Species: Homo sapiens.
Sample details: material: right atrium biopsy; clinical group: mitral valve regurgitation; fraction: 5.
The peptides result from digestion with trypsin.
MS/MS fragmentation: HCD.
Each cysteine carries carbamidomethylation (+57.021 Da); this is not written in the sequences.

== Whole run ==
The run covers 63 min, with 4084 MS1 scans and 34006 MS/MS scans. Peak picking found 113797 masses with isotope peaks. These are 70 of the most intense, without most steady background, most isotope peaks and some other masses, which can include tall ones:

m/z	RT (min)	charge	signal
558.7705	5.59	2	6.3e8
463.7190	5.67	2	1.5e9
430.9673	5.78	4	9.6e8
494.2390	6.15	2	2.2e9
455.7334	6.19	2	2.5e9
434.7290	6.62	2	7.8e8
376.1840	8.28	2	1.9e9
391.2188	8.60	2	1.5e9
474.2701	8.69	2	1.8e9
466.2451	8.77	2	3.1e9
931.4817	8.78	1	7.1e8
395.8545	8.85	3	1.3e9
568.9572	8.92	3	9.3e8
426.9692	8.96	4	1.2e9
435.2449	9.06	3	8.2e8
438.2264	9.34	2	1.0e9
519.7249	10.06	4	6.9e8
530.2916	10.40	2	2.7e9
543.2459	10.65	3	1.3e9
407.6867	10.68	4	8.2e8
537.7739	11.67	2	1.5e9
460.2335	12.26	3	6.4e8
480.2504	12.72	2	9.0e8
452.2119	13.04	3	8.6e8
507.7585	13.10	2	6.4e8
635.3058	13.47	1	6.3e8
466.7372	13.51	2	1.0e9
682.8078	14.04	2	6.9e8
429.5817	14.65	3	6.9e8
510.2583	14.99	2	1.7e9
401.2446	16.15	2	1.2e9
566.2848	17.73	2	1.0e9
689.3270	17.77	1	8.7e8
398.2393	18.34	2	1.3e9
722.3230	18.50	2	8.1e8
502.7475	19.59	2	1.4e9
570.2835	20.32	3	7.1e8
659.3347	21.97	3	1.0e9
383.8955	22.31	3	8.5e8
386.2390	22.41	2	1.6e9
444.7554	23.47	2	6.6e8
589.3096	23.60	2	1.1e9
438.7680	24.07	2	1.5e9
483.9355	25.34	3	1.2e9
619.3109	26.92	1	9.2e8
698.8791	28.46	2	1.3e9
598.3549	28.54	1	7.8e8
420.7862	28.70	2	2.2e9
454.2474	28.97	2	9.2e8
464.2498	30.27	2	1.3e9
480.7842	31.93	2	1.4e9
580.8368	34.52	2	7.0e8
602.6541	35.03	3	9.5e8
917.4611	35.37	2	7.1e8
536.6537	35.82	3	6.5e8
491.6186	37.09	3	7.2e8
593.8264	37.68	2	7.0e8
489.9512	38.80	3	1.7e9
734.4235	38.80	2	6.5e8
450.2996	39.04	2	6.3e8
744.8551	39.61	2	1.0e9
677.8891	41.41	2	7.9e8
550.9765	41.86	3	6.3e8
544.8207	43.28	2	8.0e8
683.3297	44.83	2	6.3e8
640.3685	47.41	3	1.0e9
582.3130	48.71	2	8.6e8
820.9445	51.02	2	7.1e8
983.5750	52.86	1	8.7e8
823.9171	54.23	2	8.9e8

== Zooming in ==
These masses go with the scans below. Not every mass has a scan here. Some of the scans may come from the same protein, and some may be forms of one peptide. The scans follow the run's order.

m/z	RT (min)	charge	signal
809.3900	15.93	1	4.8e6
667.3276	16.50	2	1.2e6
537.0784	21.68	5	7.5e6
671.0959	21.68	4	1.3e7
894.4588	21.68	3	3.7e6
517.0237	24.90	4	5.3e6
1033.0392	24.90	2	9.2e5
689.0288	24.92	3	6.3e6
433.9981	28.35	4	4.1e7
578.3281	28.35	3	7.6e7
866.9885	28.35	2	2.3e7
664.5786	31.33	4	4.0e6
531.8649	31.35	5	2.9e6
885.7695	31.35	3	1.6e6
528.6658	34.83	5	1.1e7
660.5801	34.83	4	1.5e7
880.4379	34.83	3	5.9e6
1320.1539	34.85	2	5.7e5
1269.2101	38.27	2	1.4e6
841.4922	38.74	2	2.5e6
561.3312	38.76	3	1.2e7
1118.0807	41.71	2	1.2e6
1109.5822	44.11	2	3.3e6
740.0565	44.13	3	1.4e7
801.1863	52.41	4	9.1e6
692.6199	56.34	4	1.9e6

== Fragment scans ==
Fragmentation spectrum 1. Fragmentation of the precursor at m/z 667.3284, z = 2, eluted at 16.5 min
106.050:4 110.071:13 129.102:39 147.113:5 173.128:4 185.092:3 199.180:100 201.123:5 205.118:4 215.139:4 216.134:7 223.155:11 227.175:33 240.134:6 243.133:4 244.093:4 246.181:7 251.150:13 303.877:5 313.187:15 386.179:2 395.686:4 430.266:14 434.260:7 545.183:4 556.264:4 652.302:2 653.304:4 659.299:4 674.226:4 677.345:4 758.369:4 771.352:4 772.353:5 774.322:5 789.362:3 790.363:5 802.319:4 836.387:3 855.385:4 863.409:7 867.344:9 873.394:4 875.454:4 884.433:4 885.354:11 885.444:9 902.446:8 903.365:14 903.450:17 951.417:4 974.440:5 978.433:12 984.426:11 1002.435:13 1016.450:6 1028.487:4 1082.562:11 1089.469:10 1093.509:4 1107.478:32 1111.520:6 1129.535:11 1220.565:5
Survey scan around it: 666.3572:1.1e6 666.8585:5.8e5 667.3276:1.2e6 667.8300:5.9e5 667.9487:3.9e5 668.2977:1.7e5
ID: IIEN[Deamidated]GENEKTVS
Reliability: 0.99
Alternative assignments: none in contention
Source protein: Oligoribonuclease, mitochondrial (REXO2, Q9Y3B8)
Marked peaks:
106.050 → y1
205.118 → y2
434.260 → y4
677.345 → y6
863.409 → y8
978.433 → y9
1107.478 → y10
1220.565 → y11
227.175 → b2
771.352 → b7
1028.487 → b9
1129.535 → b10
789.362 → y7-17
1089.469 → y10-18
1111.520 → b10-18
556.264 → b10-18^2
199.180 → a2
173.128 → int TV-28
201.123 → int TV
215.139 → int IE-28
243.133 → int IE
244.093 → int EN

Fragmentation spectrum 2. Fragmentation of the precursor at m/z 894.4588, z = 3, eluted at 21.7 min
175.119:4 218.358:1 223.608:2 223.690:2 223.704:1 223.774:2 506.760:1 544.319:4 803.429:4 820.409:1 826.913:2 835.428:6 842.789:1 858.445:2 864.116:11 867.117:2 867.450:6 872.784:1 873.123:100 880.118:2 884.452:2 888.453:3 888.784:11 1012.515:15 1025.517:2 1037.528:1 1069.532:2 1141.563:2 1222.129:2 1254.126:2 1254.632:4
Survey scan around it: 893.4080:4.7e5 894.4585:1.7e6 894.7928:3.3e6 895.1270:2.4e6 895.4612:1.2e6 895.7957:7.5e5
ID: M[Oxidation]TSPSRRPIPCKLEPGGGAEAQAVR
Reliability: 0.90
Alternative assignments: none in contention
Source protein: Filamin-C (FLNC, Q14315)
Marked peaks:
175.119 → y1
544.319 → y5
858.445 → y9
1012.515 → y11
506.760 → y11^2
1141.563 → y12
1254.632 → y13
820.409 → y16^2
835.428 → b14^2
1069.532 → b20^2
1254.126 → b24^2
1025.517 → b9-17
826.913 → b14-17^2
873.123 → prec-64^3
888.453 → prec-18^3
888.784 → prec-17^3

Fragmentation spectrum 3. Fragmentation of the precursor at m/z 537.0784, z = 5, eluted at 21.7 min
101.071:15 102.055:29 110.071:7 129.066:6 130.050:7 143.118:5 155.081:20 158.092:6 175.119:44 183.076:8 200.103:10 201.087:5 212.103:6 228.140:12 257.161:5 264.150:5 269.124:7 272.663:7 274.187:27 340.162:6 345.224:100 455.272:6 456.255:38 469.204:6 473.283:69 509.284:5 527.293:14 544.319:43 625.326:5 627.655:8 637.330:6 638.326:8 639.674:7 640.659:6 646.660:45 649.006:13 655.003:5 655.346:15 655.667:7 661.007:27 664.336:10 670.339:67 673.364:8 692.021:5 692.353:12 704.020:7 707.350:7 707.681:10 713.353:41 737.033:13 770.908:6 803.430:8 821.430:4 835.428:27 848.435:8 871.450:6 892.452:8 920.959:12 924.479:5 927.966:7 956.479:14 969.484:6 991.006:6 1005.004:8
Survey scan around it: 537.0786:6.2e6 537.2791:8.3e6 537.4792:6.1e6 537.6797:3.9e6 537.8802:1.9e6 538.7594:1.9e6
Same neutral mass as scan 2, in a different charge state and at about the same time. Recurring here: scan 2's b14^2, y1 and y5.
ID: M[Oxidation]TSPSRRPIPCKLEPGGGAEAQAVR
Reliability: 0.90
Alternative assignments: none in contention
Source protein: Filamin-C (FLNC, Q14315)
Marked peaks:
175.119 → y1
274.187 → y2
345.224 → y3
473.283 → y4
544.319 → y5
272.663 → y5^2
673.364 → y6
770.908 → b13^2
835.428 → b14^2
627.655 → b17^3
969.484 → b18^2
646.660 → b18^3
1005.004 → b19^2
670.339 → b19^3
713.353 → b20^3
737.033 → b21^3
158.092 → y1-17
257.161 → y2-17
455.272 → y4-18
456.255 → y4-17
527.293 → y5-17
264.150 → y5-17^2
655.346 → y6-18
129.066 → int GA
155.081 → int PG
183.076 → int AE-18
200.103 → int AQ
201.087 → int AE
212.103 → int PGG
269.124 → int PGGG
340.162 → int PGGGA
469.204 → int PGGGAE
101.071 → immonium Q
102.055 → immonium E

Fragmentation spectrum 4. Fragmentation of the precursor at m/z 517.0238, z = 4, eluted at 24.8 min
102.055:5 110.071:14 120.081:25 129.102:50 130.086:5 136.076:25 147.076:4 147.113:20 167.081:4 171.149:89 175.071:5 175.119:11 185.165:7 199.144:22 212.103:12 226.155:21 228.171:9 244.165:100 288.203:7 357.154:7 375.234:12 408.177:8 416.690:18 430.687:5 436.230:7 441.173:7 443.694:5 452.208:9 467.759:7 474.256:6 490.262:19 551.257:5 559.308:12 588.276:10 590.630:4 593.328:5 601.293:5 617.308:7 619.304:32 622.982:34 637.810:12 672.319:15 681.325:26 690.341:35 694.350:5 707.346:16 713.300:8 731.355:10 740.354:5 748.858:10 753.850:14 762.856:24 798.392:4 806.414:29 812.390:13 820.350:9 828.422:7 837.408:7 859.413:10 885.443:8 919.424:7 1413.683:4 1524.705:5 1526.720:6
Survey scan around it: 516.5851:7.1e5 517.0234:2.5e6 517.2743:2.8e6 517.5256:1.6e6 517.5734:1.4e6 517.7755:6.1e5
ID: VVPNNDKDRTYAVSYVPK
Reliability: 0.90
Alternative assignments: none in contention
Source protein: Filamin-C (FLNC, Q14315)
Marked peaks:
147.113 → y1
244.165 → y2
593.328 → y5
828.422 → y14^2
885.443 → y15^2
590.630 → y15^3
622.982 → y16^3
199.144 → b2
129.102 → y1-18
130.086 → y1-17
226.155 → y2-18
171.149 → a2
441.173 → int PNND
136.076 → immonium Y

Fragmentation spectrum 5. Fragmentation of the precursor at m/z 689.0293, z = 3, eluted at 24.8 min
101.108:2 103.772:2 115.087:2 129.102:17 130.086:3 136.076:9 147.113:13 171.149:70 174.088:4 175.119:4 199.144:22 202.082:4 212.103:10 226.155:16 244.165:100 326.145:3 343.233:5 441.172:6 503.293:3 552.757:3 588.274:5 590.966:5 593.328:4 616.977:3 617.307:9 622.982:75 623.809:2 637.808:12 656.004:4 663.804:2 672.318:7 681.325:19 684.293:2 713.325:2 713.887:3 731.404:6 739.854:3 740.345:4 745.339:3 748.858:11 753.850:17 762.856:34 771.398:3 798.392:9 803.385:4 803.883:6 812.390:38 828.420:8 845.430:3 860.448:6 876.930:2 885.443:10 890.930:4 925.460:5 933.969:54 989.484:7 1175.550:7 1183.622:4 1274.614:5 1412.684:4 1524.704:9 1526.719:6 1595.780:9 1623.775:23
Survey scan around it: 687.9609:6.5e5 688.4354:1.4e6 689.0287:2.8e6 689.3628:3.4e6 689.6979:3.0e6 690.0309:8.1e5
Same neutral mass as scan 4, at another charge and at about the same time. Recurring here: that scan's b2, y1, y2, y5, y14^2, y15^2 and y16^3.
ID: VVPNNDKDRTYAVSYVPK
Reliability: 0.99
Alternative assignments: none in contention
Source protein: Filamin-C (FLNC, Q14315)
Marked peaks:
147.113 → y1
244.165 → y2
343.233 → y3
593.328 → y5
713.887 → y12^2
771.398 → y13^2
828.420 → y14^2
885.443 → y15^2
933.969 → y16^2
622.982 → y16^3
656.004 → y17^3
199.144 → b2
129.102 → y1-18
130.086 → y1-17
226.155 → y2-18
876.930 → y15-17^2
925.460 → y16-17^2
171.149 → a2
212.103 → int PN
326.145 → int PNN
441.172 → int PNND
684.293 → int PNNDKD
101.108 → immonium K
136.076 → immonium Y

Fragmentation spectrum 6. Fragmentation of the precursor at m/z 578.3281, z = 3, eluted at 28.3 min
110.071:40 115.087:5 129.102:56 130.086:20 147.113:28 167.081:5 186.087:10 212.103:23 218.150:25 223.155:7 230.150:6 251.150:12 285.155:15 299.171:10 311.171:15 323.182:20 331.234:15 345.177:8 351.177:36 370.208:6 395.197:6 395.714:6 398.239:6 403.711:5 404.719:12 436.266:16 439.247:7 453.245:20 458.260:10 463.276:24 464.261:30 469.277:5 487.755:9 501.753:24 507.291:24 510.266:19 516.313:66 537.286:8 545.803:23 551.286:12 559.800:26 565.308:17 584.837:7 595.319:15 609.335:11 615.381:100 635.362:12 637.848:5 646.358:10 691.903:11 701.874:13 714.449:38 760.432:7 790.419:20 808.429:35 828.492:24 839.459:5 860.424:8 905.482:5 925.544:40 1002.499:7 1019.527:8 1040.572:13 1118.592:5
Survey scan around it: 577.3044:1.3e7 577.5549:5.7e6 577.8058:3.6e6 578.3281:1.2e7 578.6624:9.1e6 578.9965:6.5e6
ID: GGVHLTKDPNVVGQLAK
Reliability: 0.99
Alternative assignments: none in contention
Source protein: Succinate--CoA ligase [GDP-forming] subunit beta, mitochondrial (SUCLG2, Q96I99)
Marked peaks:
147.113 → y1
218.150 → y2
331.234 → y3
230.150 → y4^2
516.313 → y5
615.381 → y6
714.449 → y7
828.492 → y8
925.544 → y9
463.276 → y9^2
1040.572 → y10
584.837 → y11^2
635.362 → y12^2
691.903 → y13^2
760.432 → y14^2
507.291 → y14^3
351.177 → b4
464.261 → b5
565.308 → b6
808.429 → b8
404.719 → b8^2
905.482 → b9
453.245 → b9^2
1019.527 → b10
510.266 → b10^2
1118.592 → b11
559.800 → b11^2
609.335 → b12^2
637.848 → b13^2
701.874 → b14^2
129.102 → y1-18
130.086 → y1-17
790.419 → b8-18
395.714 → b8-18^2
1002.499 → b10-17
501.753 → b10-17^2
551.286 → b11-17^2
323.182 → a4
436.266 → a5
186.087 → int GQ
212.103 → int PN
223.155 → int HL-28
251.150 → int HL
285.155 → int VGQ
299.171 → int GQL
311.171 → int PNV
345.177 → int TKD
370.208 → int NVVG
398.239 → int VGQL
458.260 → int LTKD
595.319 → int PNVVGQ
110.071 → immonium H

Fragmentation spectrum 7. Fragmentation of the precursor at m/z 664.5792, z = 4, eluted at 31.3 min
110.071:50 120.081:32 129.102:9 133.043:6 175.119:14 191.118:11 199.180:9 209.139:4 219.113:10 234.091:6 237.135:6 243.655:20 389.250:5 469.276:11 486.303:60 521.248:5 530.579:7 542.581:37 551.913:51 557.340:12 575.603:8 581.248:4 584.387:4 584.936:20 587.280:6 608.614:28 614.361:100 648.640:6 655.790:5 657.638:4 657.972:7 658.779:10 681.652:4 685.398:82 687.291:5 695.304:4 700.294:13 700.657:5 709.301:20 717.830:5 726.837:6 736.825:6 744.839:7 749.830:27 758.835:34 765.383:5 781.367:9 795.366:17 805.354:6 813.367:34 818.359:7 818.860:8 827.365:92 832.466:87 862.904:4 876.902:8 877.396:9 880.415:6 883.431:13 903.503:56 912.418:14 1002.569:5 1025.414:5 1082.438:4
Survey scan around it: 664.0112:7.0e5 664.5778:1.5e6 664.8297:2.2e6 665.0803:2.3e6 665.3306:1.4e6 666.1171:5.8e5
ID: CTYRPAM[Oxidation]EGPHTVHVAFAGAPITR
Reliability: 0.99
Alternative assignments: none in contention
Source protein: Filamin-C (FLNC, Q14315)
Marked peaks:
175.119 → y1
389.250 → y3
486.303 → y4
243.655 → y4^2
557.340 → y5
614.361 → y6
685.398 → y7
832.466 → y8
903.503 → y9
1002.569 → y10
581.248 → b4
1025.414 → b8
1082.438 → b9
658.779 → b11^2
709.301 → b12^2
758.835 → b13^2
827.365 → b14^2
551.913 → b14^3
876.902 → b15^2
584.936 → b15^3
912.418 → b16^2
608.614 → b16^3
657.638 → b17^3
469.276 → y4-17
700.294 → b12-18^2
749.830 → b13-18^2
818.359 → b14-18^2
818.860 → b14-17^2
133.043 → a1
234.091 → a2
191.118 → int AF-28
209.139 → int VH-28
219.113 → int AF
237.135 → int VH
110.071 → immonium H
120.081 → immonium F
657.972 → b17^3 iso1
877.396 → b15^2 iso1

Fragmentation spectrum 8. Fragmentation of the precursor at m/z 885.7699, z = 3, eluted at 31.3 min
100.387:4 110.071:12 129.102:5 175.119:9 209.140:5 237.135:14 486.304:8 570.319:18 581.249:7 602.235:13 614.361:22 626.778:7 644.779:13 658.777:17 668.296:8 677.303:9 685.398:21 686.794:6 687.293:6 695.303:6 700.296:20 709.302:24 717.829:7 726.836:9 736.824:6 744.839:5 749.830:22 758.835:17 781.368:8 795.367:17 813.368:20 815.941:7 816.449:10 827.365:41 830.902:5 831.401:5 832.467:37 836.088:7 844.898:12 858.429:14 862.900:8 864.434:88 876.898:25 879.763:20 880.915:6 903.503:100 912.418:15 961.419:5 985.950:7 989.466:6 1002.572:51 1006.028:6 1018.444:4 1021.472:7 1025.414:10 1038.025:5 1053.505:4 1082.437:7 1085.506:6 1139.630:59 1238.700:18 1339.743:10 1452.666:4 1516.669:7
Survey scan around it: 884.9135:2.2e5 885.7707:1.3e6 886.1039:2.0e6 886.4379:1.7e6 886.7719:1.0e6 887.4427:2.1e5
The same neutral mass as scan 7, at another charge and at about the same time. Recurring here: scan 7's b16^2, y1, y4, y6, y7, y8, y9 and y10.
ID: CTYRPAM[Oxidation]EGPHTVHVAFAGAPITR
Reliability: 0.99
Alternative assignments: none in contention
Source protein: Filamin-C (FLNC, Q14315)
Marked peaks:
175.119 → y1
486.304 → y4
614.361 → y6
685.398 → y7
832.467 → y8
903.503 → y9
1002.572 → y10
1139.630 → y11
570.319 → y11^2
1238.700 → y12
1339.743 → y13
815.941 → y16^2
1038.025 → y20^2
581.249 → b4
1025.414 → b8
1082.437 → b9
658.777 → b11^2
709.302 → b12^2
1516.669 → b13
758.835 → b13^2
827.365 → b14^2
876.898 → b15^2
912.418 → b16^2
985.950 → b17^2
1021.472 → b18^2
1085.506 → b20^2
1006.028 → y20-64^2
961.419 → b8-64
1018.444 → b9-64
700.296 → b12-18^2
1452.666 → b13-64
749.830 → b13-18^2
864.434 → prec-64^3
879.763 → prec-18^3
209.140 → int VH-28
237.135 → int VH
110.071 → immonium H
816.449 → y16^2 iso1

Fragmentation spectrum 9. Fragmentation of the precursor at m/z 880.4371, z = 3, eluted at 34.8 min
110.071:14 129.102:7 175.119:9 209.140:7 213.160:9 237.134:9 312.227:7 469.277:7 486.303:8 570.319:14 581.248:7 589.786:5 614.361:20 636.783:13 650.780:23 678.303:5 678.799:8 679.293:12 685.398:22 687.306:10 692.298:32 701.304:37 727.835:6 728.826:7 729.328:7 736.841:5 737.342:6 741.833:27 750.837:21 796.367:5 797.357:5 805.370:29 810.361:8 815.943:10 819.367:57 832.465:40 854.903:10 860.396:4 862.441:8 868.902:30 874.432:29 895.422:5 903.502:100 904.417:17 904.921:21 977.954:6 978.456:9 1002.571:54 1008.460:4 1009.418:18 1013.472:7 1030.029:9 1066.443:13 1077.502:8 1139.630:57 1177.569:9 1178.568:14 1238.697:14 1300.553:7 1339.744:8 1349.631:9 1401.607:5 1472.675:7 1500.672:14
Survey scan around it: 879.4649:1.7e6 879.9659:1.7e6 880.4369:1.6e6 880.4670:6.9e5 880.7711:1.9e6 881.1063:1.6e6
Compared with scan 7, this peptide measures about 16.00 Da lighter. Shared peaks include scan 7's b4, y1, y4, y6, y7, y8, y9 and y10. Moved by the same mass, divided by the ion's charge: that scan's b8 to 1009.418, b9 to 1066.443, b11^2 to 650.780, b12^2 to 701.304, b13^2 to 750.837.
ID: CTYRPAMEGPHTVHVAFAGAPITR
Reliability: 0.99
Alternative assignments: none in contention
Source protein: Filamin-C (FLNC, Q14315)
Marked peaks:
175.119 → y1
486.303 → y4
614.361 → y6
685.398 → y7
832.465 → y8
903.502 → y9
1002.571 → y10
1139.630 → y11
570.319 → y11^2
1238.697 → y12
1339.744 → y13
815.943 → y16^2
1030.029 → y20^2
581.248 → b4
678.303 → b5
1009.418 → b8
1066.443 → b9
1300.553 → b11
650.780 → b11^2
1401.607 → b12
701.304 → b12^2
1500.672 → b13
750.837 → b13^2
819.367 → b14^2
868.902 → b15^2
904.417 → b16^2
977.954 → b17^2
1013.472 → b18^2
1077.502 → b20^2
469.277 → y4-17
692.298 → b12-18^2
741.833 → b13-18^2
810.361 → b14-18^2
860.396 → b15-17^2
895.422 → b16-18^2
1472.675 → a13
874.432 → prec-18^3
209.140 → int VH-28
237.134 → int VH
110.071 → immonium H
904.921 → b16^2 iso1
978.456 → b17^2 iso1

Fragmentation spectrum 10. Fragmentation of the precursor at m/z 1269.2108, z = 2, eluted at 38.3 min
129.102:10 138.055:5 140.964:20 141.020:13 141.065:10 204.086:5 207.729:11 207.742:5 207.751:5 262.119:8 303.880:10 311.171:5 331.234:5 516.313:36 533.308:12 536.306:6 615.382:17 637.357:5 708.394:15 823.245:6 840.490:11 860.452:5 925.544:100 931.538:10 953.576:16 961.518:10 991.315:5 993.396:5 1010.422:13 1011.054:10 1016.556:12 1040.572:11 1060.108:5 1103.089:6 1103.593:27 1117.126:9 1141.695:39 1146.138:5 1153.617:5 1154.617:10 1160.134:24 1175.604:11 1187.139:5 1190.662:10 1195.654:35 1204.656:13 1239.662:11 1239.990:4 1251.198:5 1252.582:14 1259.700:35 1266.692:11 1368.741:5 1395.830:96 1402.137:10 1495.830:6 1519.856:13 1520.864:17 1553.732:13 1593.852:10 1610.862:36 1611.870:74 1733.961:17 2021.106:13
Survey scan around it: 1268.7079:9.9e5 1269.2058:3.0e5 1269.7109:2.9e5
ID: GVFNSGLKGGVHLTKDPNVVGQLAK via the M+2 peak
Reliability: 0.90
Alternative assignments: none in contention
Source protein: Succinate--CoA ligase [GDP-forming] subunit beta, mitochondrial (SUCLG2, Q96I99)
Marked peaks:
331.234 → y3
516.313 → y5
615.382 → y6
925.544 → y9
1040.572 → y10
1519.856 → y14
1016.556 → b11
1153.617 → b12
1266.692 → b13
1495.830 → b15
1610.862 → b16
1103.089 → b22^2
129.102 → a2
1259.700 → prec-17^2
311.171 → int PNV
1103.593 → b22^2 iso1
1154.617 → b12 iso1
1520.864 → y14 iso1
1611.870 → b16 iso1

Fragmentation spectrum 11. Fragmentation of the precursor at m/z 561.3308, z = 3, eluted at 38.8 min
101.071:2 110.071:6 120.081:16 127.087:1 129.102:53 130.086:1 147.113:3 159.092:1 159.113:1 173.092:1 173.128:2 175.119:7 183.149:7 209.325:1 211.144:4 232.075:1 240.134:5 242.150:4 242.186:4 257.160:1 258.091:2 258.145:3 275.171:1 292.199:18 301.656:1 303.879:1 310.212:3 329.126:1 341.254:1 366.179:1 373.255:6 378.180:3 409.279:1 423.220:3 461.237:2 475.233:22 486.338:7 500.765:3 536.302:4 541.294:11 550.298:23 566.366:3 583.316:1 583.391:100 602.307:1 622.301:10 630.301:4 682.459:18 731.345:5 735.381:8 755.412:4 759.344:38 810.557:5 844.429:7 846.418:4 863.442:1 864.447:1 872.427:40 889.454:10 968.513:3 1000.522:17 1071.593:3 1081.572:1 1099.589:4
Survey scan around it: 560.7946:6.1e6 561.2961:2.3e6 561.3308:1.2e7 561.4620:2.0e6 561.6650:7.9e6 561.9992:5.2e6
ID: ACRELELKVPLVVR
Reliability: 0.99
Alternative assignments: none in contention
Source protein: Succinate--CoA ligase [GDP-forming] subunit beta, mitochondrial (SUCLG2, Q96I99)
Marked peaks:
175.119 → y1
373.255 → y3
486.338 → y4
583.391 → y5
292.199 → y5^2
682.459 → y6
810.557 → y7
232.075 → b2
630.301 → b5
759.344 → b6
872.427 → b7
1000.522 → b8
500.765 → b8^2
1099.589 → b9
550.298 → b9^2
257.160 → y2-17
566.366 → y5-17
1081.572 → b9-18
541.294 → b9-18^2
602.307 → a5
731.345 → a6
844.429 → a7
1071.593 → a9
183.149 → int PL-28
211.144 → int PL
242.186 → int LK
310.212 → int VPL
341.254 → int LKV
409.279 → int VPLV

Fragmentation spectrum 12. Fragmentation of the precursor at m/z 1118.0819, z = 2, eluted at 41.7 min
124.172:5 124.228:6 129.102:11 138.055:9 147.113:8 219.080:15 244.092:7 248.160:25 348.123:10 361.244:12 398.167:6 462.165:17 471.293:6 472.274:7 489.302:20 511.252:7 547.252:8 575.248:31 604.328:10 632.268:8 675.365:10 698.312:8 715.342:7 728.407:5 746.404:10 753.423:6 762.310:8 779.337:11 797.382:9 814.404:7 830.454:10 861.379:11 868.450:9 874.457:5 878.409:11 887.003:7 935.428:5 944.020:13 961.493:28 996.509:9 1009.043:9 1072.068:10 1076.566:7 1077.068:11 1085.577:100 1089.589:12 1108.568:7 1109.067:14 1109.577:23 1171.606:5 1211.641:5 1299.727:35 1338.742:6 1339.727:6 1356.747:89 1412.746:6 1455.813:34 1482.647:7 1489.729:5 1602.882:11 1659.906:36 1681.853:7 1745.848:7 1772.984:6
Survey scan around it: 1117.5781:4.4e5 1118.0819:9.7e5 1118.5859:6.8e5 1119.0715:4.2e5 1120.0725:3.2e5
ID: M[Oxidation]AENLGFVGPLKSQAADQITK via the M+1 peak
Reliability: 0.99
Alternative assignments: none in contention
Source protein: Succinate--CoA ligase [GDP-forming] subunit beta, mitochondrial (SUCLG2, Q96I99)
Marked peaks:
147.113 → y1
248.160 → y2
361.244 → y3
489.302 → y4
604.328 → y5
675.365 → y6
746.404 → y7
874.457 → y8
961.493 → y9
1089.589 → y10
1299.727 → y12
1356.747 → y13
1455.813 → y14
728.407 → y14^2
1602.882 → y15
1659.906 → y16
830.454 → y16^2
1772.984 → y17
887.003 → y17^2
944.020 → y18^2
219.080 → b2
348.123 → b3
462.165 → b4
575.248 → b5
632.268 → b6
779.337 → b7
878.409 → b8
935.428 → b9
1745.848 → b17
129.102 → y1-18
471.293 → y4-18
472.274 → y4-17
1338.742 → y13-18
1339.727 → y13-17
398.167 → b4-64
511.252 → b5-64
715.342 → b7-64
762.310 → b7-17
814.404 → b8-64
861.379 → b8-17
1681.853 → b17-64
547.252 → a5
1085.577 → prec-64^2
1108.568 → prec-18^2
1109.067 → prec-17^2
244.092 → int EN
1109.577 → prec-17^2 iso1

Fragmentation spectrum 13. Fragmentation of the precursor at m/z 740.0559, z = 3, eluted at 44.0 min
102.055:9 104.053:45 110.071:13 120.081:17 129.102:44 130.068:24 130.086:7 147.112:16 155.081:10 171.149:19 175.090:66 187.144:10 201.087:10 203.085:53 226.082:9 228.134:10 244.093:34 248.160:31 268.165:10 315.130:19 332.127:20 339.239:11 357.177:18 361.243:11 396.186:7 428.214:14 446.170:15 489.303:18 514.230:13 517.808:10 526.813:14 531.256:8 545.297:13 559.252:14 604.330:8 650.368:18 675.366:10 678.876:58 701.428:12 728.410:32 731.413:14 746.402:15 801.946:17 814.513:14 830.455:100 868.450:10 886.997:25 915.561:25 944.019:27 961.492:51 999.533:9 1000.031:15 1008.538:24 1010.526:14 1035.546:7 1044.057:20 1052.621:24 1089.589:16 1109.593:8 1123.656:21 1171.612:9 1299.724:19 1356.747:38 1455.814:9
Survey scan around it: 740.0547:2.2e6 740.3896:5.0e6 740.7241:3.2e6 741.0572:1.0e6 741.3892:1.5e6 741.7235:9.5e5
ID: MAENLGFVGPLKSQAADQITK
Reliability: 0.99
Alternative assignments: none in contention
Source protein: Succinate--CoA ligase [GDP-forming] subunit beta, mitochondrial (SUCLG2, Q96I99)
Marked peaks:
147.112 → y1
248.160 → y2
361.243 → y3
489.303 → y4
604.330 → y5
675.366 → y6
746.402 → y7
961.492 → y9
1089.589 → y10
545.297 → y10^2
1299.724 → y12
650.368 → y12^2
1356.747 → y13
678.876 → y13^2
1455.814 → y14
728.410 → y14^2
801.946 → y15^2
830.455 → y16^2
886.997 → y17^2
944.019 → y18^2
1008.538 → y19^2
1044.057 → y20^2
203.085 → b2
332.127 → b3
446.170 → b4
559.252 → b5
129.102 → y1-18
130.086 → y1-17
999.533 → y19-18^2
1000.031 → y19-17^2
1035.546 → y20-17^2
175.090 → a2
531.256 → a5
155.081 → int GP
201.087 → int AE
226.082 → int EN-18
228.134 → int NL
244.093 → int EN
268.165 → int GPL
315.130 → int AEN
339.239 → int PLK
357.177 → int ENL
428.214 → int AENL
102.055 → immonium E
104.053 → immonium M
120.081 → immonium F

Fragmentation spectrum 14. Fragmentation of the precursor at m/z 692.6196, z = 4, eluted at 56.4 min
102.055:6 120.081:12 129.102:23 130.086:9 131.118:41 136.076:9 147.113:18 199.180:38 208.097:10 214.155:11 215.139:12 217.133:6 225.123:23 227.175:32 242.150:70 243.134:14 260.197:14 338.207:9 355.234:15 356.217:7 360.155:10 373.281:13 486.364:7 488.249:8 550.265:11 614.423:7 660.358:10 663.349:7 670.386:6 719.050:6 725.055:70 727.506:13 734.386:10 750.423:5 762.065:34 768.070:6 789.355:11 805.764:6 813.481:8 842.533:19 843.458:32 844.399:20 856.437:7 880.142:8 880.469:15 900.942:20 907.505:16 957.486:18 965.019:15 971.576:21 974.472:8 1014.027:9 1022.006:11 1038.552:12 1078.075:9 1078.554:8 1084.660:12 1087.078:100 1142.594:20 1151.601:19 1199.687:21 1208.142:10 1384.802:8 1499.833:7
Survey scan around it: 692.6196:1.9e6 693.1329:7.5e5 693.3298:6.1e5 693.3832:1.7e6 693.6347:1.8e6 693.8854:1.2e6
ID: VNKVMVAEALDISRETYLAILM[Oxidation]DR via the M+1 peak
Reliability: 0.60
Alternative assignments: something else (0.40)
Source protein: Succinate--CoA ligase [GDP-forming] subunit beta, mitochondrial (SUCLG2, Q96I99), if the peptide is right
Marked peaks:
550.265 → y4
663.349 → y5
734.386 → y6
856.437 → y14^2
670.386 → y6-64
1038.552 → b10-17
102.055 → immonium E
136.076 → immonium Y

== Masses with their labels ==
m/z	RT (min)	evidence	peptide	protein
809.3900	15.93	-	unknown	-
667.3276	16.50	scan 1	IIEN[Deamidated]GENEKTVS	REXO2
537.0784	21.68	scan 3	M[Oxidation]TSPSRRPIPCKLEPGGGAEAQAVR	FLNC
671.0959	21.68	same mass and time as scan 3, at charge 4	M[Oxidation]TSPSRRPIPCKLEPGGGAEAQAVR	FLNC
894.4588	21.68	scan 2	M[Oxidation]TSPSRRPIPCKLEPGGGAEAQAVR	FLNC
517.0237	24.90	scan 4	VVPNNDKDRTYAVSYVPK	FLNC
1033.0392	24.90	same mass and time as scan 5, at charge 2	VVPNNDKDRTYAVSYVPK	FLNC
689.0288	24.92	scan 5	VVPNNDKDRTYAVSYVPK	FLNC
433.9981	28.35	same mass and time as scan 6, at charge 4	GGVHLTKDPNVVGQLAK	SUCLG2
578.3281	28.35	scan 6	GGVHLTKDPNVVGQLAK	SUCLG2
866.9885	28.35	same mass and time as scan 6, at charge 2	GGVHLTKDPNVVGQLAK	SUCLG2
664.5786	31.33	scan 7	CTYRPAM[Oxidation]EGPHTVHVAFAGAPITR	FLNC
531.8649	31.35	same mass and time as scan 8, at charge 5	CTYRPAM[Oxidation]EGPHTVHVAFAGAPITR	FLNC
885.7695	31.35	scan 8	CTYRPAM[Oxidation]EGPHTVHVAFAGAPITR	FLNC
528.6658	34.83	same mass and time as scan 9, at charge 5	CTYRPAMEGPHTVHVAFAGAPITR	FLNC
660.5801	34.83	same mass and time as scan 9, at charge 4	CTYRPAMEGPHTVHVAFAGAPITR	FLNC
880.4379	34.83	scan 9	CTYRPAMEGPHTVHVAFAGAPITR	FLNC
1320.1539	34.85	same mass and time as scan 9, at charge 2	CTYRPAMEGPHTVHVAFAGAPITR	FLNC
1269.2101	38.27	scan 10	GVFNSGLKGGVHLTKDPNVVGQLAK via the M+2 peak	SUCLG2
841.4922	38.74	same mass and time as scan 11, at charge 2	ACRELELKVPLVVR	SUCLG2
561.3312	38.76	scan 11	ACRELELKVPLVVR	SUCLG2
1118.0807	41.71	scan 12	M[Oxidation]AENLGFVGPLKSQAADQITK via the M+1 peak	SUCLG2
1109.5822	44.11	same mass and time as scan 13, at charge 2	MAENLGFVGPLKSQAADQITK	SUCLG2
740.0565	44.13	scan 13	MAENLGFVGPLKSQAADQITK	SUCLG2
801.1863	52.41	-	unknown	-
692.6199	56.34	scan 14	VNKVMVAEALDISRETYLAILM[Oxidation]DR via the M+1 peak (uncertain)	SUCLG2, if the peptide is right

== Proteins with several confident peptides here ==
- Scans 2, 3, 4, 5, 7, 8 and 9: 3 peptides of Filamin-C (FLNC, Q14315). These scans cover residues 326-343, 438-461 and 1003-1027 of its 2725 residues.
- Scans 6, 10, 11, 12 and 13: 4 peptides of Succinate--CoA ligase [GDP-forming] subunit beta, mitochondrial (SUCLG2, Q96I99). These scans cover residues 94-118, 207-227 and 379-392 of its 432 residues. Scan 14 may belong here too.